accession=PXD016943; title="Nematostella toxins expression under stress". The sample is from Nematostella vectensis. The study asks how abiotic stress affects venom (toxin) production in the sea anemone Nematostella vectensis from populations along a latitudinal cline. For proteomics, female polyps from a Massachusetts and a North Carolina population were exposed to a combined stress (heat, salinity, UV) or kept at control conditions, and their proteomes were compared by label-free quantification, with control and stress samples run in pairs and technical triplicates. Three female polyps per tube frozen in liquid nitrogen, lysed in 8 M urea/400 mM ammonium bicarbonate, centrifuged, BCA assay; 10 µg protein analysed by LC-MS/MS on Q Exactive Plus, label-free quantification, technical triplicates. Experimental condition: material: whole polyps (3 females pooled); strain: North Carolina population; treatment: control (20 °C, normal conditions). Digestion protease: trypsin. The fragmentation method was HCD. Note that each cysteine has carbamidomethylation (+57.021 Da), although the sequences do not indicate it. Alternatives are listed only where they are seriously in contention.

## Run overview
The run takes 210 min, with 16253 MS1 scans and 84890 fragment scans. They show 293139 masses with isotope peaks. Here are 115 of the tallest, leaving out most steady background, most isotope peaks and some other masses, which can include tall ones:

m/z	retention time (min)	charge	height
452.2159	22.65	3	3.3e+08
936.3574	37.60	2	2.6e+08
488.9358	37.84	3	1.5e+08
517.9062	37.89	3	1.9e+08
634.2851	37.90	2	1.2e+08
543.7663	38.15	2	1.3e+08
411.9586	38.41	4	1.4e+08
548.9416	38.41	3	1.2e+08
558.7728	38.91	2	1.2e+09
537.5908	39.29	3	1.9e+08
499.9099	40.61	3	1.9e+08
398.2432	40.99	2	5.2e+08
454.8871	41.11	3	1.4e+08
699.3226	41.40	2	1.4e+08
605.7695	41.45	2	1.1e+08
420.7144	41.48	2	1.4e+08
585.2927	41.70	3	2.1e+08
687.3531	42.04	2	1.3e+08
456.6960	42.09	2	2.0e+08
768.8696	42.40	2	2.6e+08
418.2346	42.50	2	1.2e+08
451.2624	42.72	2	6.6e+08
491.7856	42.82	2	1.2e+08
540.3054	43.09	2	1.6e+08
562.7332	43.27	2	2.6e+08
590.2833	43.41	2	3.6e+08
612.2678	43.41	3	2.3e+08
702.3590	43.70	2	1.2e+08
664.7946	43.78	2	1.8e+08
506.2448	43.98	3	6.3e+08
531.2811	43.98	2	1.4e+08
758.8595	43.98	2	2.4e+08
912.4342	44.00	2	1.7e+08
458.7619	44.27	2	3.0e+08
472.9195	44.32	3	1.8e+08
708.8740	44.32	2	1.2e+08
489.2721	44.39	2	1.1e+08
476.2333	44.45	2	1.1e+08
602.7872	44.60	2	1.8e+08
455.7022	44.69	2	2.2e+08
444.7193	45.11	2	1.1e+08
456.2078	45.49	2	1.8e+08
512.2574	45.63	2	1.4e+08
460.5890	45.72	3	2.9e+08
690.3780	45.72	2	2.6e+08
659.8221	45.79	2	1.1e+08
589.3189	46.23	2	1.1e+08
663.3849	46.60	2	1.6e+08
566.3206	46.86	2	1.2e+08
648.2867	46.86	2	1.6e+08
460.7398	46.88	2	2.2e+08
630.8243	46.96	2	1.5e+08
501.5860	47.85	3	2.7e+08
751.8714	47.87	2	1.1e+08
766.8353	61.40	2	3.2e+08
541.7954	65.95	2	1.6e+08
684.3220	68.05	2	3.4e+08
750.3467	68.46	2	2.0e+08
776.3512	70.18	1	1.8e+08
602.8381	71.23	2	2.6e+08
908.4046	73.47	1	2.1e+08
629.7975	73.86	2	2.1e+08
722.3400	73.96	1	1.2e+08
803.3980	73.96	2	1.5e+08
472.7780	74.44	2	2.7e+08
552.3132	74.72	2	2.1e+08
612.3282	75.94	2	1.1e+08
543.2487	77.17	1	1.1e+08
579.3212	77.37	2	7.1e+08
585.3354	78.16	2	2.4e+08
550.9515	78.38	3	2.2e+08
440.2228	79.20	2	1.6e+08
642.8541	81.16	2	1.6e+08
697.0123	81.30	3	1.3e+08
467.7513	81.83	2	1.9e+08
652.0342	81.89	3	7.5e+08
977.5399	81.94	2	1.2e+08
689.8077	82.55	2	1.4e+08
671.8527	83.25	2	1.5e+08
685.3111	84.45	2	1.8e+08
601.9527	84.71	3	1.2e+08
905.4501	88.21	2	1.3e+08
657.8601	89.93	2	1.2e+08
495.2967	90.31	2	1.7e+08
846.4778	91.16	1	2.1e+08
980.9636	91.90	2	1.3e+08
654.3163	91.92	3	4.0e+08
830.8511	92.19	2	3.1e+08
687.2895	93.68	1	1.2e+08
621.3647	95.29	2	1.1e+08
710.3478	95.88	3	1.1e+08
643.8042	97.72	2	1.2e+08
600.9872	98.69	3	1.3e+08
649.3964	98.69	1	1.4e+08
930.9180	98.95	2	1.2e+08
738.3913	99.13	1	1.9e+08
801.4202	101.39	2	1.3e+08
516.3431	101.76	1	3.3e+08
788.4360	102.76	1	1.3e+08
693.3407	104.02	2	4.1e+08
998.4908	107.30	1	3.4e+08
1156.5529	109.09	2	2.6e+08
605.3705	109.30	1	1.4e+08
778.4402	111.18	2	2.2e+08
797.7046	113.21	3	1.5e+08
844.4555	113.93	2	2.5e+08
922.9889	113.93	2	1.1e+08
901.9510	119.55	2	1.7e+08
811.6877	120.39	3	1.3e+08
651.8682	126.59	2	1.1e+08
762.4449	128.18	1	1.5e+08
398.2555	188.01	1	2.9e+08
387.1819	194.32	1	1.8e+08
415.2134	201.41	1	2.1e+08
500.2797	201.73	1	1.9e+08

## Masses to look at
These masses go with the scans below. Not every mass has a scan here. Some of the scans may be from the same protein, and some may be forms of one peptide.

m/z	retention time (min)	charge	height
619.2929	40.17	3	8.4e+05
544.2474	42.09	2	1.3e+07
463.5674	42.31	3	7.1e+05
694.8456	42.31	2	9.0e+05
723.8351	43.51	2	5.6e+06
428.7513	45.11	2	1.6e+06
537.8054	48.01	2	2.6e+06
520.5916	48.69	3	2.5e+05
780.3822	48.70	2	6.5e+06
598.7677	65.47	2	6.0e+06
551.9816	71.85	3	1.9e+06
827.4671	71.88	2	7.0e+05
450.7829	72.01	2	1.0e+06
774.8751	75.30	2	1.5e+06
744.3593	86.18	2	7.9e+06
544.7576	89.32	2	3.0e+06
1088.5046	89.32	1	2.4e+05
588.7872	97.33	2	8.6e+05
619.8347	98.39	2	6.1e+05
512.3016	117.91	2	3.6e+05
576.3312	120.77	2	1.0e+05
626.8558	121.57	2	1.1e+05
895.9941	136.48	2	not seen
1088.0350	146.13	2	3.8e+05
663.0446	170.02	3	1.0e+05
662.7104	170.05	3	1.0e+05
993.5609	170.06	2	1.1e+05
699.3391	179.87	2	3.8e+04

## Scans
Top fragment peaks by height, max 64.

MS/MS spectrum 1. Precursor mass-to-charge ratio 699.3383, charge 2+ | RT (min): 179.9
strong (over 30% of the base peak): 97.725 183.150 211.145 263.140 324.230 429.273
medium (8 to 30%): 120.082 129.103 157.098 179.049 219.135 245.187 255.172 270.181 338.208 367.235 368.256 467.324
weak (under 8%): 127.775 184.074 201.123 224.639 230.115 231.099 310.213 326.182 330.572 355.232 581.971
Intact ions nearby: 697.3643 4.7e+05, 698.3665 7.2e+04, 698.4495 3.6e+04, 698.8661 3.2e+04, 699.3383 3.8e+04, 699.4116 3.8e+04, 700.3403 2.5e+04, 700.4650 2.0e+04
Annotated peaks: no ion series assigned
Peptide call: no reliable match

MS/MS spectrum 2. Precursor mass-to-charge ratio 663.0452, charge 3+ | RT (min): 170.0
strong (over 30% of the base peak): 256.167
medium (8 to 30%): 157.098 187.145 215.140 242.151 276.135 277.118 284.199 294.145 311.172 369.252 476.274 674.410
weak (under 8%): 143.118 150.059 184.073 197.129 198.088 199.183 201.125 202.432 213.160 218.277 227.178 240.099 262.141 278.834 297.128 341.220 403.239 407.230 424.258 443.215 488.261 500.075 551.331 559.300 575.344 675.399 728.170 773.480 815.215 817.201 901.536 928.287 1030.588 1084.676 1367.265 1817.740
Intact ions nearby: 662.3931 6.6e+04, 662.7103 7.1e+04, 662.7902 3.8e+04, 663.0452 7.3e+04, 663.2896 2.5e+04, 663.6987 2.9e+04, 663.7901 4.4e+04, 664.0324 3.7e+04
Annotated peaks: y(2) +DK at 262.141, y(4) +TL at 476.274, y(5) +V at 575.344, y(6) +V at 674.410, y(7) +V at 773.480, y(8) +Q at 901.536, y(9) +E at 1030.588, b(2) +TL at 215.140, b(2)-H2O at 197.129, a(2) at 187.145
Peptide call: TLLSVDDLVEQVVVTLDK at M+1 (fairly confident, 90%)
From: Sulfatase N-terminal domain-containing protein (NEMVEDRAFT_v1g80221, A7RFZ5)

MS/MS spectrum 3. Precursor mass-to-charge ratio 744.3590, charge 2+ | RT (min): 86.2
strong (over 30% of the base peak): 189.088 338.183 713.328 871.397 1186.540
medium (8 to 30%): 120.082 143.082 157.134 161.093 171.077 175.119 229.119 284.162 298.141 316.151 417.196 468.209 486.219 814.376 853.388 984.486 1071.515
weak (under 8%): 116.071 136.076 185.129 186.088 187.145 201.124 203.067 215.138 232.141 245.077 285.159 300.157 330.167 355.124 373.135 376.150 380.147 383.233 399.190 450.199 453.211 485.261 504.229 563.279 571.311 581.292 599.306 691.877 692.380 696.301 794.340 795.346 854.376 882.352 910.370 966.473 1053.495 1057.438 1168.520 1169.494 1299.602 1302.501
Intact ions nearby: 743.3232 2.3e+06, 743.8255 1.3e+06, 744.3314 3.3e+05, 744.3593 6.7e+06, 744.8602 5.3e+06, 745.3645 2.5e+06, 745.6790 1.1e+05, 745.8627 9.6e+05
Annotated peaks: y(1) +R at 175.119, y(2) +Y at 338.183, y(3) +D at 453.211, y(5) +PY at 713.328, y(6) +T at 814.376, y(7) +G at 871.397, y(8) +L at 984.486, y(9) +S at 1071.515, y(10) +D at 1186.540, b(2) +ST at 189.088, b(4) +ID at 417.196, b(5) +S at 504.229, y(5)-NH3 at 696.301, y(7)-H2O at 853.388, y(7)-NH3 at 854.376, y(8)-H2O at 966.473, y(9)-H2O at 1053.495, y(10)-H2O at 1168.520, b(2)-H2O at 171.077, b(3)-H2O at 284.162, b(4)-H2O at 399.190, b(5)-H2O at 486.219, b(6)-H2O at 599.306, a(2) at 161.093, internal TI-CO at 187.145, internal SL at 201.124, internal DS at 203.067, internal TI at 215.138, internal ID at 229.119, internal IDS-H2O at 298.141, internal IDS at 316.151, internal TID at 330.167, internal PYD at 376.150, Imm-Y at 136.076
Peptide call: STIDSLGTPYDYR (confident, 99%)
From: Metalloendopeptidase (NEMVEDRAFT_v1g104208, A7S4I5)

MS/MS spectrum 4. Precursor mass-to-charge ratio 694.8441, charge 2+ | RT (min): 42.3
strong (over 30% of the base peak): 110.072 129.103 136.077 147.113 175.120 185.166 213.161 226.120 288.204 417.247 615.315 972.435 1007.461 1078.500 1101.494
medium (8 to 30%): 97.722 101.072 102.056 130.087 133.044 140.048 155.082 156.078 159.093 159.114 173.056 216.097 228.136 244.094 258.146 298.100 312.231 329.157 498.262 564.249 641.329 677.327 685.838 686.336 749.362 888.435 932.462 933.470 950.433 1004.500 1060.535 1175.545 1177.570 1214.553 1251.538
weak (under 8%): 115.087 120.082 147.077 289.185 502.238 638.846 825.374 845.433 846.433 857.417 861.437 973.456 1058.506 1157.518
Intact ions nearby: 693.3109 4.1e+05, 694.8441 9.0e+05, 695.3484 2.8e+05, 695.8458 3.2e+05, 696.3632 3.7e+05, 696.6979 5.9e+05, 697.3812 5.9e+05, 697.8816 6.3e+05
Annotated peaks: y(1) +R at 175.120, y(2) +L at 288.204, y(3) +E at 417.247, y(7) at 861.437, y(8) +A at 932.462, y(9) +Q at 1060.535, y(10) +D at 1175.545, b(3) +GRD at 329.157, b(6) +QAL at 641.329, b(8) +SE at 857.417, b(9) +D at 972.435, b(10) +E at 1101.494, b(11) +L at 1214.553, precursor-H2O²⁺ at 685.838, precursor-NH3²⁺ at 686.336, Imm-Q at 101.072, Imm-E at 102.056
Peptide call: GRDQALSEDELR (confident, 99%)
From: Arginine--tRNA ligase, cytoplasmic (NEMVEDRAFT_v1g229489, A7S644)

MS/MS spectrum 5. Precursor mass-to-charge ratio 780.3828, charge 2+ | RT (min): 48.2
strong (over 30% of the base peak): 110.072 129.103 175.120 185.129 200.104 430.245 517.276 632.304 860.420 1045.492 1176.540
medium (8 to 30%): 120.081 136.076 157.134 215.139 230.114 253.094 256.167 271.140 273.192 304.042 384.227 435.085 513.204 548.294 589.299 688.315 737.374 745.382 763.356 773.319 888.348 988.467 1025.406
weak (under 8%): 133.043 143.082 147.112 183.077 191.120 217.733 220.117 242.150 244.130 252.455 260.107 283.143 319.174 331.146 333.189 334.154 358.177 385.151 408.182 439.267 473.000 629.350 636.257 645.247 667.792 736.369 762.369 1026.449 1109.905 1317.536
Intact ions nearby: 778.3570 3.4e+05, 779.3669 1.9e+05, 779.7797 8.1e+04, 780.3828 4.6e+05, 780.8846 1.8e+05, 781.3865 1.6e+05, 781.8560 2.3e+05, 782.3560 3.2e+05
Annotated peaks: y(1) +R at 175.120, y(3) +SA at 333.189, y(4) +P at 430.245, y(5) +S at 517.276, y(6) +D at 632.304, y(7) +I at 745.382, y(8) +D at 860.420, y(9) +Q at 988.467, y(10) +G at 1045.492, y(11) +M at 1176.540, y(13)²⁺ +AQ at 688.315, b(2) +LA at 185.129, b(3) +A at 256.167, b(4) +Q at 384.227, b(10)-NH3 at 1026.449, a(2) at 157.134, internal AA at 143.082, internal AQ at 200.104, internal QM at 260.107, internal AAQ at 271.140, internal AQM at 331.146
Peptide call: LAAQMGQDIDSPSAR (confident, 99%)
From: Metalloendopeptidase (NEMVEDRAFT_v1g104208, A7S4I5)

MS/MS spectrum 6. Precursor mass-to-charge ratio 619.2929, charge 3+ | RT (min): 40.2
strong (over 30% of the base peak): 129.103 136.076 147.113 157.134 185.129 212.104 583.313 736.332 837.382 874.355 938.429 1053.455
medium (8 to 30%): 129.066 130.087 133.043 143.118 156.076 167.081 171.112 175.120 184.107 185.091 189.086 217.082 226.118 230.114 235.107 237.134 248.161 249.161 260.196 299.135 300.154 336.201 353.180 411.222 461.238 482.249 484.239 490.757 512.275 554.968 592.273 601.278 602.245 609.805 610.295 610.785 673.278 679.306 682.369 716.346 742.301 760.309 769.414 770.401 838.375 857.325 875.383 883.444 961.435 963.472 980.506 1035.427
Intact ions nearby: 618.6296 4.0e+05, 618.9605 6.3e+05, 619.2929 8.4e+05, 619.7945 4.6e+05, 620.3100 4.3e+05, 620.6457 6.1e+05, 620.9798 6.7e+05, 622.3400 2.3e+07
Annotated peaks: y(1) +K at 147.113, y(2) +T at 248.161, y(3) +Y at 411.222, y(4) +T at 512.275, y(5) +A at 583.313, y(6) +V at 682.369, y(7) +S at 769.414, y(8) +N at 883.444, y(9) +P at 980.506, y(9)²⁺ at 490.757, b(5) at 602.245, b(6) +A at 673.278, b(7) +S at 760.309, b(8) +N at 874.355, y(1)-H2O at 129.103, y(1)-NH3 at 130.087, y(9)-NH3 at 963.472, y(9)-NH3²⁺ at 482.249, b(2)-NH3 at 226.118, b(4)-H2O²⁺ at 235.107, b(7)-H2O at 742.301, b(8)-NH3 at 857.325, internal SNP at 299.135, Imm-Y at 136.076
Peptide call: KNDEDASNPNSVATYTK at M+2 (confident, 98%)
From: Integrin alpha-2 domain-containing protein (NEMVEDRAFT_v1g238305, A7RHH6)

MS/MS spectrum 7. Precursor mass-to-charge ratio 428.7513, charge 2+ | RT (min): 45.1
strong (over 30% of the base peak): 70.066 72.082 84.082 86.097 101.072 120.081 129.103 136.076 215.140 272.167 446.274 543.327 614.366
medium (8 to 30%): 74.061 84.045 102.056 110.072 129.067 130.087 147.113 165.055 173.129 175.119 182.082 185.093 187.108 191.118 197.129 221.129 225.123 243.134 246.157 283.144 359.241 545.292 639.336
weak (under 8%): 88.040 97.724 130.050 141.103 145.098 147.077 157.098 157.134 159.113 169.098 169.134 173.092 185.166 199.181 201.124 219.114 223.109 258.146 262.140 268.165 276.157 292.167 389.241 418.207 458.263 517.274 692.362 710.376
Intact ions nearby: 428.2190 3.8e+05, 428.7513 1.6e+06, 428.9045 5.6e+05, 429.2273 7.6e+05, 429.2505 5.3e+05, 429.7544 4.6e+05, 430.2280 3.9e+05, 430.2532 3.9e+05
Annotated peaks: y(1) +R at 175.119, y(2) +A at 246.157, y(3) +I at 359.241, y(4) +S at 446.274, y(5) +P at 543.327, y(5)²⁺ at 272.167, y(6) +A at 614.366, b(2) +EL at 243.134, b(2)-H2O at 225.123, a(1) at 102.056, a(2) at 215.140, internal AP-CO at 141.103, internal PS-CO at 157.098, internal AP at 169.098, internal SI-CO at 173.129, internal PS at 185.093, internal SI at 201.124, Imm-P at 70.066, Imm-E-H2O at 84.045, Imm-L/I at 86.097
Peptide call: ELAPSIAR (fairly confident, 95%)
From: Integrin alpha-2 domain-containing protein (NEMVEDRAFT_v1g238305, A7RHH6)

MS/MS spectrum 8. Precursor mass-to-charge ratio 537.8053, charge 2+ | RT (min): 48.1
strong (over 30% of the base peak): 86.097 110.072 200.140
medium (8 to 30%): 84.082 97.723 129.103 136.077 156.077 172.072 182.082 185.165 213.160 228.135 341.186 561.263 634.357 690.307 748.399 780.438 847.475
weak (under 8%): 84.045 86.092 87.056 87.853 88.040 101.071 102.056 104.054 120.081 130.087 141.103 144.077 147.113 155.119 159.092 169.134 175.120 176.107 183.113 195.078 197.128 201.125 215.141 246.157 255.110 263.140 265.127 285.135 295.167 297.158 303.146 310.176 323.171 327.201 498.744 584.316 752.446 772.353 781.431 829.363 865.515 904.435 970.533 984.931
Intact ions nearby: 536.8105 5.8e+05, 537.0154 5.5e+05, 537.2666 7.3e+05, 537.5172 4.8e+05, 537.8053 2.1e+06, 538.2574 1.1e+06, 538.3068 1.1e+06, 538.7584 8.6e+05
Annotated peaks: y(1) +K at 147.113, y(2) +Y at 310.176, y(6) at 634.357, y(7) +N at 748.399, y(8) +V at 847.475, b(2) +NI at 228.135, b(3) +V at 327.201, y(1)-H2O at 129.103, y(1)-NH3 at 130.087, a(1) at 87.056, a(2) at 200.140, internal IV-CO at 185.165, internal IV at 213.160, internal VY at 263.140, Imm-K-NH3 at 84.082, Imm-L/I at 86.097, Imm-Y at 136.077
Peptide call: NIVNPGAVYK (fairly confident, 95%)
From: Integrin alpha-2 domain-containing protein (NEMVEDRAFT_v1g238305, A7RHH6)

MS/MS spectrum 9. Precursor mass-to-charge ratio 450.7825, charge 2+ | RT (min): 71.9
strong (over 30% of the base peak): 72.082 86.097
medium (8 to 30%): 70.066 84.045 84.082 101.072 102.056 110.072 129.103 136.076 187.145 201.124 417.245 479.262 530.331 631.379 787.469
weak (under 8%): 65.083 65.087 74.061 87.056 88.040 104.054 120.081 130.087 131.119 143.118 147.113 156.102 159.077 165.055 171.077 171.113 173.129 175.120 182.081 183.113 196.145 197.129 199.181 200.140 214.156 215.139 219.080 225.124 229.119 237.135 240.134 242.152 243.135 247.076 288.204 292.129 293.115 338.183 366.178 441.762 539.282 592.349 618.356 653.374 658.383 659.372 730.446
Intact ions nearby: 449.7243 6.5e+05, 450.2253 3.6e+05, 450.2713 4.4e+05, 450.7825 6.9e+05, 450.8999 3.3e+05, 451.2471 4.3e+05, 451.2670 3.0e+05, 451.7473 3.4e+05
Annotated peaks: y(1) +R at 175.120, y(3) +IE at 417.245, y(4) +I at 530.331, y(5) +T at 631.379, y(6) +V at 730.446, y(7) +G at 787.469, b(2) +LG at 171.113, a(2) at 143.118, Imm-V at 72.082, Imm-T at 74.061, Imm-E-H2O at 84.045, Imm-L/I at 86.097, Imm-E at 102.056
Peptide call: LGVTIIER (confident, 99%)
From: Arginine--tRNA ligase, cytoplasmic (NEMVEDRAFT_v1g229489, A7S644)

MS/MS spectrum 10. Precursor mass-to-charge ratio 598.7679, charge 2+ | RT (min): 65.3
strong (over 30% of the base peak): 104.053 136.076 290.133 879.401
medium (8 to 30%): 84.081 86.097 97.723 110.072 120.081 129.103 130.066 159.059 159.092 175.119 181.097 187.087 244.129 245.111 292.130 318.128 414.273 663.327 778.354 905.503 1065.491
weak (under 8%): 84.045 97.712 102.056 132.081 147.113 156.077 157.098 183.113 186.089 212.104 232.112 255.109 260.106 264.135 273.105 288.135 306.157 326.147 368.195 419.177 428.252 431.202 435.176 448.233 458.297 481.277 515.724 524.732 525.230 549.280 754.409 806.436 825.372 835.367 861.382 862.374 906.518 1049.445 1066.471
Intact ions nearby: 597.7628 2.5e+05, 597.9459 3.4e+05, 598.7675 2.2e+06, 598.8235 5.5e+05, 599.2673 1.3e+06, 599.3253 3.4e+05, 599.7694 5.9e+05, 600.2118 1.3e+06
Annotated peaks: y(1) +R at 175.119, y(3) +CI at 448.233, y(4) +T at 549.280, y(5) +N at 663.327, y(6) +D at 778.354, y(7) +T at 879.401, y(8) +W at 1065.491, b(2) +MW at 318.128, b(3) +T at 419.177, y(7)-NH3 at 862.374, y(8)-NH3²⁺ at 524.732, a(2) at 290.133, internal WT at 288.135, Imm-L/I at 86.097, Imm-M at 104.053, Imm-W at 159.092, y(8)-NH3²⁺ M+1 at 525.230
Peptide call: MWTDNTCIR (confident, 99%)
From: Metalloendopeptidase (NEMVEDRAFT_v1g104208, A7S4I5)

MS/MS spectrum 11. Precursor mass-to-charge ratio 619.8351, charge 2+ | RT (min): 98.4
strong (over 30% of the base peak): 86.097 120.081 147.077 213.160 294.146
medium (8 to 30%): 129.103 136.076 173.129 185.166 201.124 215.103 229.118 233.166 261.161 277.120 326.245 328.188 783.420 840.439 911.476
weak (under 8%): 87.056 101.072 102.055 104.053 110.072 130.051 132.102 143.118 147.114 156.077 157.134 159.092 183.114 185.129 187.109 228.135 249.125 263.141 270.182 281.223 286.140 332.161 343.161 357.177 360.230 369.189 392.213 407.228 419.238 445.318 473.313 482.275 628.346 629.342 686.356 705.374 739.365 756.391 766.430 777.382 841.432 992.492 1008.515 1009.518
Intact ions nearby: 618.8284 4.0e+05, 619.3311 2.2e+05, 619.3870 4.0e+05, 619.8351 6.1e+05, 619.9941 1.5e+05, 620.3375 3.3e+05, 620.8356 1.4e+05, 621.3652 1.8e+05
Annotated peaks: y(1) +H at 156.077, y(3) +NV at 369.189, y(4) +I at 482.275, y(5) +F at 629.342, y(7) +PG at 783.420, y(7)²⁺ at 392.213, y(8) +G at 840.439, y(9) +A at 911.476, b(2) +VD at 215.103, b(3) +I at 328.188, a(2) at 187.109, internal DIAG at 357.177, internal PGFINV at 628.346, Imm-L/I at 86.097, Imm-N at 87.056, Imm-H at 110.072, Imm-F at 120.081
Peptide call: VDIAGPGFINVH (fairly confident, 95%)
From: Arginine--tRNA ligase, cytoplasmic (NEMVEDRAFT_v1g229489, A7S644)

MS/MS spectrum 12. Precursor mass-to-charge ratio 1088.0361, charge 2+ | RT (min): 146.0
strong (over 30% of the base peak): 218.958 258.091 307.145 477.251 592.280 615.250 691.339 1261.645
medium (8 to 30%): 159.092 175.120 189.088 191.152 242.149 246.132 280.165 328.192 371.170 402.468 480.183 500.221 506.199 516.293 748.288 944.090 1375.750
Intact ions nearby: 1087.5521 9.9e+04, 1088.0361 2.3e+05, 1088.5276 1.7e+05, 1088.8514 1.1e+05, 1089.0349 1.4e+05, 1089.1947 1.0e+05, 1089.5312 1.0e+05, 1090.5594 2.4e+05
Annotated peaks: y(2) +CK at 307.145, y(4) +GI at 477.251, y(5) +D at 592.280, y(6) +V at 691.339, y(12) at 1261.645, b(2) +PC at 258.091, b(3) +I at 371.170, b(4) +E at 500.221, b(5) +D at 615.250, Imm-W at 159.092
Peptide call: PCIEDWLSSPLSVVDGICK (confident, 99%)
From: Mini-chromosome maintenance complex-binding protein (NEMVEDRAFT_v1g160748, A7RN02)

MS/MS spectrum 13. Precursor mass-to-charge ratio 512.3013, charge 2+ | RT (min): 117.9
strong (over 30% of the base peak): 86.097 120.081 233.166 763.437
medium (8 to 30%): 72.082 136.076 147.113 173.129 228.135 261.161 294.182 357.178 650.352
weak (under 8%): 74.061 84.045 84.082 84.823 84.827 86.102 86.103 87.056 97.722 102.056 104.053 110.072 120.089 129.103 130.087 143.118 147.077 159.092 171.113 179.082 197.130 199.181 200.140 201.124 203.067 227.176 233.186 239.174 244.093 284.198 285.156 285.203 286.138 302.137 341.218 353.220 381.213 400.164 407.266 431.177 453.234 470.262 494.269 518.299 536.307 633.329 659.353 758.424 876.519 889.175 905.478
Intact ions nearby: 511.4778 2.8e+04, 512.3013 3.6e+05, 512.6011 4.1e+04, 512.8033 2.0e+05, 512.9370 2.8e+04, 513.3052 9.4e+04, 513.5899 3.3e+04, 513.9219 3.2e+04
Annotated peaks: y(1) +K at 147.113, y(2) +F at 294.182, y(3) +L at 407.266, y(4) +E at 536.307, y(5) +N at 650.352, y(6) +L at 763.437, y(7) +I at 876.519, b(2) +FI at 261.161, y(1)-H2O at 129.103, y(1)-NH3 at 130.087, y(4)-H2O at 518.299, y(5)-NH3 at 633.329, a(2) at 233.166, internal IL-CO at 199.181, internal LN-CO at 200.140, internal IL at 227.176, internal LN at 228.135, internal NE at 244.093, internal ILN at 341.218, internal LNE at 357.178, internal ILNE at 470.262, Imm-E-H2O at 84.045, Imm-K-NH3 at 84.082, Imm-L/I at 86.097, Imm-N at 87.056, Imm-E at 102.056, Imm-F at 120.081
Peptide call: FILNELFK (confident, 99%)
From: Arginine--tRNA ligase, cytoplasmic (NEMVEDRAFT_v1g229489, A7S644)

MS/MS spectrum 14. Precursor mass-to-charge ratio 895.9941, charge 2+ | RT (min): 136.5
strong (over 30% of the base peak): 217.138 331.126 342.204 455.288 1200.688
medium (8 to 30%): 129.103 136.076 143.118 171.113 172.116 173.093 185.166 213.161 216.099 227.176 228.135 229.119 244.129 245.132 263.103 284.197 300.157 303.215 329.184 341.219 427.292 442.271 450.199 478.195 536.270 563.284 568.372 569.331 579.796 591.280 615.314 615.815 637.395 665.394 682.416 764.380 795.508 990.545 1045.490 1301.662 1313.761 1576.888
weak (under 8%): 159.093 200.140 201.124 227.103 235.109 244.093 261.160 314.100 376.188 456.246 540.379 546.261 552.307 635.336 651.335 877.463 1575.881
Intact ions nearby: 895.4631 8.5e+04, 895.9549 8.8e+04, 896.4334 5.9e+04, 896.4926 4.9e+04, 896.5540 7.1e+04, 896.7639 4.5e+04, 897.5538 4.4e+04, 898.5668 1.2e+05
Annotated peaks: y(2) +NK at 261.160, y(5) +TSS at 536.270, y(6) +V at 635.336, y(7) +E at 764.380, y(8) +L at 877.463, y(9) +L at 990.545, y(11) +PI at 1200.688, y(12) +L at 1313.761, y(14) +DF at 1575.881, b(2) +SQ at 216.099, b(3) +D at 331.126, b(4) +F at 478.195, b(5) +L at 591.280, y(1)-H2O at 129.103, y(2)-NH3 at 244.129, b(3)-NH3 at 314.100, a(4) at 450.199, a(5) at 563.284, internal LEV at 342.204, internal DFL at 376.188, internal LLEV at 455.288, y(14) M+1 at 1576.888
Peptide call: SQDFLPILLEVTSSNK (fairly confident, 90%)
From: Integrin alpha-2 domain-containing protein (NEMVEDRAFT_v1g238305, A7RHH6)

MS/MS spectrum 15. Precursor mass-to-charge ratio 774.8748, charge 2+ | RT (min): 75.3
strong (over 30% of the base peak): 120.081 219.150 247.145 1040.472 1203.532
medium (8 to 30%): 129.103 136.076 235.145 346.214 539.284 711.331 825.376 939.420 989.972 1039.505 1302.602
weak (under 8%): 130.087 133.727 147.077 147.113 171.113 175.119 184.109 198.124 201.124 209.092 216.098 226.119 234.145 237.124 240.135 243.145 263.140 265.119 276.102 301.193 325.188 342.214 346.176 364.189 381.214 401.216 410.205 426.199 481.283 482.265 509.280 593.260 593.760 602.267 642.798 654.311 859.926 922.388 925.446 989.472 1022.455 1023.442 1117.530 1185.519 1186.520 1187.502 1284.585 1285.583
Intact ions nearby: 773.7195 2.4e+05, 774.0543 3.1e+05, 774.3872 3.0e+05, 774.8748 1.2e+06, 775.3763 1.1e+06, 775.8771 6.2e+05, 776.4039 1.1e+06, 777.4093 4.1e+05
Annotated peaks: y(1) +K at 147.113, y(2) +S at 234.145, y(3) +F at 381.214, y(4) +T at 482.265, y(5) +G at 539.284, y(6) +D at 654.311, y(7) +G at 711.331, y(8) +N at 825.376, y(9) +N at 939.420, y(10) +T at 1040.472, y(11) +Y at 1203.532, y(11)²⁺ at 602.267, y(12) +V at 1302.602, b(2) +VF at 247.145, b(3) +V at 346.214, b(4) +Y at 509.280, y(1)-H2O at 129.103, y(1)-NH3 at 130.087, y(3)-NH3 at 364.189, y(9)-NH3 at 922.388, y(10)-H2O at 1022.455, y(10)-NH3 at 1023.442, y(11)-H2O at 1185.519, y(11)-H2O²⁺ at 593.260, y(11)-NH3²⁺ at 593.760, y(12)-H2O at 1284.585, y(12)-NH3 at 1285.583, y(12)-H2O²⁺ at 642.798, a(2) at 219.150, a(4) at 481.283, internal TN at 216.098, internal VY-CO at 235.145, internal YT-CO at 237.124, internal VY at 263.140, internal YT at 265.119, internal FVY at 410.205, Imm-F at 120.081, Imm-Y at 136.076
Peptide call: VFVYTNNGDGTFSK (confident, 99%)
From: Integrin alpha-2 domain-containing protein (NEMVEDRAFT_v1g238305, A7RHH6)

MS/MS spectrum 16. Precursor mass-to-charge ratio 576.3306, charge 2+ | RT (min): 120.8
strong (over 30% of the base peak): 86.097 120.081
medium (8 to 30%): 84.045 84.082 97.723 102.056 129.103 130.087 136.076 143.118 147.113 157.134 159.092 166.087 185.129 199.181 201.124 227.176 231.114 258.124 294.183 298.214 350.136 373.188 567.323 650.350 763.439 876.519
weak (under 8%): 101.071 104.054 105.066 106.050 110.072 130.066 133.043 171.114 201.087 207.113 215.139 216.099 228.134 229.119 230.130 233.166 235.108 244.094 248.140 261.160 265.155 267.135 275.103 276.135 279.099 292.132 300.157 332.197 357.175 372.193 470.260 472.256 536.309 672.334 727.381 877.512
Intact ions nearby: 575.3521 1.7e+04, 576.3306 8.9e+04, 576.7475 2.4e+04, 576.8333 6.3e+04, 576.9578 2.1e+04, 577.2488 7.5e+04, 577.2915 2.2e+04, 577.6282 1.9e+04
Against scan 13, this peptide measures about 128.06 Da heavier. Shared peaks include that scan's y(1), y(2), y(4), y(5), y(6) and y(7).
Annotated peaks: y(1) +K at 147.113, y(2) +F at 294.183, y(4) +EL at 536.309, y(5) +N at 650.350, y(6) +L at 763.439, y(7) +I at 876.519, b(2) +QF at 276.135, y(1)-H2O at 129.103, y(1)-NH3 at 130.087, b(2)-H2O at 258.124, b(3)-NH3 at 372.193, b(6)-H2O at 727.381, a(1) at 101.071, a(2) at 248.140, precursor-H2O²⁺ at 567.323, internal IL-CO at 199.181, internal NE-CO at 216.099, internal IL at 227.176, internal LN at 228.134, internal FI-CO at 233.166, internal NE at 244.094, internal FI at 261.160, internal LNE at 357.175, internal ILNE at 470.260, Imm-E-H2O at 84.045, Imm-K-NH3 at 84.082, Imm-L/I at 86.097, Imm-E at 102.056, Imm-F at 120.081
Peptide call: QFILNELFK (confident, 99%)
From: Arginine--tRNA ligase, cytoplasmic (NEMVEDRAFT_v1g229489, A7S644)

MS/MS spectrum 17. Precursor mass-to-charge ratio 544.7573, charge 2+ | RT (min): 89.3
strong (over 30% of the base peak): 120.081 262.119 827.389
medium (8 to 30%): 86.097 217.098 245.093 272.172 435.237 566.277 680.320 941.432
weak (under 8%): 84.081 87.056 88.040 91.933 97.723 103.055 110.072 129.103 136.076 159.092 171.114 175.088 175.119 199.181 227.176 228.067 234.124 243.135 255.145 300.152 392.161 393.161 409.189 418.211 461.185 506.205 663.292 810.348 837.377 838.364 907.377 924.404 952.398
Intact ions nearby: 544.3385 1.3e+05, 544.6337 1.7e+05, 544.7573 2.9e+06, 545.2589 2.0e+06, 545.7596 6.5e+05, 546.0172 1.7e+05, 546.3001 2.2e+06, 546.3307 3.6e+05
Annotated peaks: y(1) +R at 175.119, y(2) +P at 272.172, y(3) +Y at 435.237, y(4) +M at 566.277, y(5) +N at 680.320, y(6) +F at 827.389, y(7) +N at 941.432, b(2) +FN at 262.119, b(3) +F at 409.189, y(2)-NH3 at 255.145, y(3)-NH3 at 418.211, y(5)-NH3 at 663.292, y(7)-NH3 at 924.404, b(2)-NH3 at 245.093, b(3)-NH3 at 392.161, b(4)-NH3 at 506.205, a(2) at 234.124, internal FNM at 393.161, Imm-N at 87.056, Imm-F at 120.081, Imm-Y at 136.076
Peptide call: FNFNMYPR (confident, 99%)
From: Metalloendopeptidase (NEMVEDRAFT_v1g104208, A7S4I5)

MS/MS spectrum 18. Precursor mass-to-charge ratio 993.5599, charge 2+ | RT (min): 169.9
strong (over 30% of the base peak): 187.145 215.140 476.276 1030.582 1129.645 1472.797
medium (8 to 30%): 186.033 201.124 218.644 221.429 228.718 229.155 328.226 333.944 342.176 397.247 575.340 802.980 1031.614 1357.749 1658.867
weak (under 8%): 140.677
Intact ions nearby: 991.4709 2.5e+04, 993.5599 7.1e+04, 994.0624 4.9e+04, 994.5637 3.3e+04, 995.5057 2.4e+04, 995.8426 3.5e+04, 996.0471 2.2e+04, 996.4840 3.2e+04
Annotated peaks: y(4) at 476.276, y(5) +V at 575.340, y(9) at 1030.582, y(10) +V at 1129.645, y(12) +DL at 1357.749, y(13) +D at 1472.797, y(15) +SV at 1658.867, b(2) +TL at 215.140, b(3) +L at 328.226, b(4)-H2O at 397.247, a(2) at 187.145, internal LS at 201.124
Peptide call: TLLSVDDLVEQVVVTLDK (fairly confident, 90%)
From: Sulfatase N-terminal domain-containing protein (NEMVEDRAFT_v1g80221, A7RFZ5)

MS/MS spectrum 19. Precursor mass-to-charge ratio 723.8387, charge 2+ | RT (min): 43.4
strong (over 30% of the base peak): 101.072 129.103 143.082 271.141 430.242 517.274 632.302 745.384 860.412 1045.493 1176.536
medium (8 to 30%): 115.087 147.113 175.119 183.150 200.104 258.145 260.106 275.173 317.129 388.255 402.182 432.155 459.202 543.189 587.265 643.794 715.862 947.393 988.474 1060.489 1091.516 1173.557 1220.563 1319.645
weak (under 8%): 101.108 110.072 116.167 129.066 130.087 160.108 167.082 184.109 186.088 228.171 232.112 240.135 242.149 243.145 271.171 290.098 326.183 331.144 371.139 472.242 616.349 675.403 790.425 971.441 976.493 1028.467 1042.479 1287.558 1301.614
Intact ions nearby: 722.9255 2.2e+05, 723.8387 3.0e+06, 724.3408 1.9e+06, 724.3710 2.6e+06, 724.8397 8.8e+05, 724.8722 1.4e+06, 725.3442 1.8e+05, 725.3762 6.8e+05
Compared with scan 5, the neutral mass is about 113.09 Da lighter. The peaks in common include scan 5's y(4), y(5), y(6), y(7), y(8), y(9), y(10) and y(11). Shifted by that mass: scan 5's b(3) to 143.082 (b(2) here), b(4) to 271.141 (b(3) here).
Annotated peaks: y(1) +R at 175.119, y(4) +PSA at 430.242, y(5) +S at 517.274, y(6) +D at 632.302, y(7) +I at 745.384, y(8) +D at 860.412, y(9) +Q at 988.474, y(10) +G at 1045.493, y(11) +M at 1176.536, b(2) +AA at 143.082, b(3) +Q at 271.141, b(4) +M at 402.182, b(5) +G at 459.202, b(6) +Q at 587.265, y(9)-NH3 at 971.441, y(10)-NH3 at 1028.467, y(12)-NH3 at 1287.558, y(12)-H2O²⁺ at 643.794, a(2) at 115.087, a(3) at 243.145, internal GQ at 186.088, internal AQ at 200.104, internal QM-CO at 232.112, internal QM at 260.106, internal QMG at 317.129, internal AQM at 331.144, internal MGQD at 432.155, Imm-Q at 101.072
Peptide call: AAQMGQDIDSPSAR (confident, 99%)
From: Metalloendopeptidase (NEMVEDRAFT_v1g104208, A7S4I5)

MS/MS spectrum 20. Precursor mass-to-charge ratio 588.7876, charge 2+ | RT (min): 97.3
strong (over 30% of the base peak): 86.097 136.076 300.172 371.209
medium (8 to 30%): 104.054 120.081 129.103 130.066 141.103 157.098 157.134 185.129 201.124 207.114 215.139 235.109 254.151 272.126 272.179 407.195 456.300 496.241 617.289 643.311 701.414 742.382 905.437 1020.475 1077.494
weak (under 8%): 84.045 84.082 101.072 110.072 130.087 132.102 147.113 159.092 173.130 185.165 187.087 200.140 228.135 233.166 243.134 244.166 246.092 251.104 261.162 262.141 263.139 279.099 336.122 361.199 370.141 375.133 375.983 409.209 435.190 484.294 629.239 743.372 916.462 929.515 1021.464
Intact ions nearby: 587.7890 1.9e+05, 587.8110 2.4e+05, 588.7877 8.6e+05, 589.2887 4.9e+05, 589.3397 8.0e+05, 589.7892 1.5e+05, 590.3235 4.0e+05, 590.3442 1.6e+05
Annotated peaks: y(1) +K at 147.113, y(2) +D at 262.141, y(3) +F at 409.209, y(4) +S at 496.241, y(5) +F at 643.311, y(6) +V at 742.382, y(7) +Y at 905.437, y(8) +D at 1020.475, y(9) +G at 1077.494, b(2) +VG at 157.098, b(3) +D at 272.126, b(4) +Y at 435.190, y(1)-NH3 at 130.087, a(2) at 129.103, a(4) at 407.195, internal GDY at 336.122, Imm-K-NH3 at 84.082, Imm-F at 120.081, Imm-Y at 136.076
Peptide call: VGDYVFSFDK (confident, 99%)
From: Arginine--tRNA ligase, cytoplasmic (NEMVEDRAFT_v1g229489, A7S644)

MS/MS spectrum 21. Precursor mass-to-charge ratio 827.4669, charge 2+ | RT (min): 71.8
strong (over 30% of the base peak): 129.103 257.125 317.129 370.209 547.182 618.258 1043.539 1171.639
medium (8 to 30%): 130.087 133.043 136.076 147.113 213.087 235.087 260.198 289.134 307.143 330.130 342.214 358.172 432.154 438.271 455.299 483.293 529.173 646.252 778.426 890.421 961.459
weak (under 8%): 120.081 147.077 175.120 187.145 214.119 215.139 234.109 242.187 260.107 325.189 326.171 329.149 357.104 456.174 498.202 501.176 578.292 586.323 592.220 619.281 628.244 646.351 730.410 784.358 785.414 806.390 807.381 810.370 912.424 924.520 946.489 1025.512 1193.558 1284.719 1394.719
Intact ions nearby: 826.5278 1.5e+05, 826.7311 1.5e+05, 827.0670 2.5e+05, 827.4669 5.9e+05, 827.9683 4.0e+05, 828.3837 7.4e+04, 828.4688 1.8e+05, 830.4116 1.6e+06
Annotated peaks: y(1) +K at 147.113, y(2) +L at 260.198, y(6) at 730.410, y(8) +TD at 946.489, y(9) +P at 1043.539, y(10) +K at 1171.639, y(10)²⁺ at 586.323, y(11) +I at 1284.719, b(3) +AGQ at 257.125, b(4) +L at 370.209, b(5) +I at 483.293, b(9) at 924.520, b(13) at 1394.719, y(1)-H2O at 129.103, y(1)-NH3 at 130.087, y(2)-H2O at 242.187, a(4) at 342.214, a(5) at 455.299
Peptide call: AGQLIKPTDINQDLK (confident, 99%)
From: Integrin alpha-2 domain-containing protein (NEMVEDRAFT_v1g238305, A7RHH6)

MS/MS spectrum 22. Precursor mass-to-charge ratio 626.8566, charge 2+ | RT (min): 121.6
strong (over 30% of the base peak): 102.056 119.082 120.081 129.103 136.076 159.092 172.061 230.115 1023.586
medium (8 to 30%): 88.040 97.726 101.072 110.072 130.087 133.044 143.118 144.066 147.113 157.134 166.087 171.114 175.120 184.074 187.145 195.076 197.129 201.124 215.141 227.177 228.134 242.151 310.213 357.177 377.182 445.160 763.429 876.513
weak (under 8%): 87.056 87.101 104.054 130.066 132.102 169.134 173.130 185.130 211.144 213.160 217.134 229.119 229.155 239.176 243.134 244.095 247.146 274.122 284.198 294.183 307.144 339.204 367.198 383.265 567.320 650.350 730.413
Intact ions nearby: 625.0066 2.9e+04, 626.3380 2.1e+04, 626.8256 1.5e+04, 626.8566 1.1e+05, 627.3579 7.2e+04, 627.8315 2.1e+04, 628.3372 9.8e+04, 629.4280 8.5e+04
Against scan 16, the neutral mass is about 101.05 Da heavier. Shared peaks include that scan's y(1), y(2), y(5), y(6) and y(7). Moved by the same mass: that scan's b(2) to 377.182 (b(3) here).
Annotated peaks: y(1) +K at 147.113, y(2) +F at 294.183, y(5) +NEL at 650.350, y(6) +L at 763.429, y(7) +I at 876.513, y(8) +F at 1023.586, b(2) +TQ at 230.115, b(3) +F at 377.182, y(1)-H2O at 129.103, y(1)-NH3 at 130.087, y(9)-H2O²⁺ at 567.320, internal LNE at 357.177, Imm-N at 87.056, Imm-Q at 101.072, Imm-E at 102.056, Imm-F at 120.081
Peptide call: TQFILNELFK (confident, 99%)
From: Arginine--tRNA ligase, cytoplasmic (NEMVEDRAFT_v1g229489, A7S644)

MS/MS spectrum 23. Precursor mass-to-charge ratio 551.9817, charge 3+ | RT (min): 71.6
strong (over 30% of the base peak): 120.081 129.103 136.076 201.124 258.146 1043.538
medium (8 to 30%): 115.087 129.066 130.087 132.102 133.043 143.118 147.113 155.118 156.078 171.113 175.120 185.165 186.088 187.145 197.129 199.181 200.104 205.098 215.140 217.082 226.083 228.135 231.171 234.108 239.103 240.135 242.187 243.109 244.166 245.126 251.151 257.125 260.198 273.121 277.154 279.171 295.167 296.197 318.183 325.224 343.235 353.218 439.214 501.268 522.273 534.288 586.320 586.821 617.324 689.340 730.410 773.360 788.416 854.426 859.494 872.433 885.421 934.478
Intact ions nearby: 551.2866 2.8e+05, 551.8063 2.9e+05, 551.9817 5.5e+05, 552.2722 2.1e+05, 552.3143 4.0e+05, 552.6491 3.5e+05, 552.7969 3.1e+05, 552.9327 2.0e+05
The same neutral mass as scan 21, in a different charge state and at about the same time. Shared peaks include scan 21's b(3), y(1), y(2), y(6), y(9) and y(10)²⁺.
Annotated peaks: y(1) +K at 147.113, y(2) +L at 260.198, y(5) +NQD at 617.324, y(6) +I at 730.410, y(9) +PTD at 1043.538, y(9)²⁺ at 522.273, y(10)²⁺ +K at 586.320, b(2) +AG at 129.066, b(3) +Q at 257.125, y(1)-H2O at 129.103, y(1)-NH3 at 130.087, y(2)-H2O at 242.187, y(10)²⁺ M+1 at 586.821
Peptide call: AGQLIKPTDINQDLK (confident, 99%)
From: Integrin alpha-2 domain-containing protein (NEMVEDRAFT_v1g238305, A7RHH6)

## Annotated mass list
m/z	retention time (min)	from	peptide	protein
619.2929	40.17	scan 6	KNDEDASNPNSVATYTK at M+2	Integrin alpha-2 domain-containing protein (A7RHH6)
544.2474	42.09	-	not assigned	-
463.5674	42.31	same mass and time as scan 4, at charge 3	GRDQALSEDELR	Arginine--tRNA ligase, cytoplasmic (A7S644)
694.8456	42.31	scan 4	GRDQALSEDELR	Arginine--tRNA ligase, cytoplasmic (A7S644)
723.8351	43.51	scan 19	AAQMGQDIDSPSAR	Metalloendopeptidase (A7S4I5)
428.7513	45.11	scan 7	ELAPSIAR	Integrin alpha-2 domain-containing protein (A7RHH6)
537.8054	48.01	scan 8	NIVNPGAVYK	Integrin alpha-2 domain-containing protein (A7RHH6)
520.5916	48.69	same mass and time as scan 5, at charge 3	LAAQMGQDIDSPSAR	Metalloendopeptidase (A7S4I5)
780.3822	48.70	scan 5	LAAQMGQDIDSPSAR	Metalloendopeptidase (A7S4I5)
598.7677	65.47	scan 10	MWTDNTCIR	Metalloendopeptidase (A7S4I5)
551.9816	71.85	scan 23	AGQLIKPTDINQDLK	Integrin alpha-2 domain-containing protein (A7RHH6)
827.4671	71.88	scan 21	AGQLIKPTDINQDLK	Integrin alpha-2 domain-containing protein (A7RHH6)
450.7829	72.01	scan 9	LGVTIIER	Arginine--tRNA ligase, cytoplasmic (A7S644)
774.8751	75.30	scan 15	VFVYTNNGDGTFSK	Integrin alpha-2 domain-containing protein (A7RHH6)
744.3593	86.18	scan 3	STIDSLGTPYDYR	Metalloendopeptidase (A7S4I5)
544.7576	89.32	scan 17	FNFNMYPR	Metalloendopeptidase (A7S4I5)
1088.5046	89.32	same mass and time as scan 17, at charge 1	FNFNMYPR	Metalloendopeptidase (A7S4I5)
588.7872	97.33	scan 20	VGDYVFSFDK	Arginine--tRNA ligase, cytoplasmic (A7S644)
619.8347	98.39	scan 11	VDIAGPGFINVH	Arginine--tRNA ligase, cytoplasmic (A7S644)
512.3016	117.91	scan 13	FILNELFK	Arginine--tRNA ligase, cytoplasmic (A7S644)
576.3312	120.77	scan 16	QFILNELFK	Arginine--tRNA ligase, cytoplasmic (A7S644)
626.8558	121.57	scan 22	TQFILNELFK	Arginine--tRNA ligase, cytoplasmic (A7S644)
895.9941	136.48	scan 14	SQDFLPILLEVTSSNK	Integrin alpha-2 domain-containing protein (A7RHH6)
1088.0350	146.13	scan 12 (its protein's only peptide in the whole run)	PCIEDWLSSPLSVVDGICK	Mini-chromosome maintenance complex-binding protein (A7RN02) (rests on one peptide)
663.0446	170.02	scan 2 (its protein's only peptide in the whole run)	TLLSVDDLVEQVVVTLDK at M+1	Sulfatase N-terminal domain-containing protein (A7RFZ5) (rests on one peptide)
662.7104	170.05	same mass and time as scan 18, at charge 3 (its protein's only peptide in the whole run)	TLLSVDDLVEQVVVTLDK	Sulfatase N-terminal domain-containing protein (A7RFZ5) (rests on one peptide)
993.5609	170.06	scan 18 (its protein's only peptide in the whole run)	TLLSVDDLVEQVVVTLDK	Sulfatase N-terminal domain-containing protein (A7RFZ5) (rests on one peptide)
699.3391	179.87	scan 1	not assigned	-

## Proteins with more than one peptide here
- Scans 3, 5, 10, 17 and 19: 5 peptides of Metalloendopeptidase (NEMVEDRAFT_v1g104208, A7S4I5). These scans cover residues 19-33, 68-76 and 156-176 of its 225 residues.
- Scans 4, 9, 11, 13, 16, 20 and 22: 7 peptides of Arginine--tRNA ligase, cytoplasmic (NEMVEDRAFT_v1g229489, A7S644). These scans cover residues 4-13, 82-93, 254-261, 409-420 and 441-450 of its 588 residues.
- Scans 6, 7, 8, 14, 15, 21 and 23: 6 peptides of Integrin alpha-2 domain-containing protein (NEMVEDRAFT_v1g238305, A7RHH6). These scans cover residues 39-48, 174-190, 361-374, 377-384, 434-448 and 946-961 of its 1283 residues.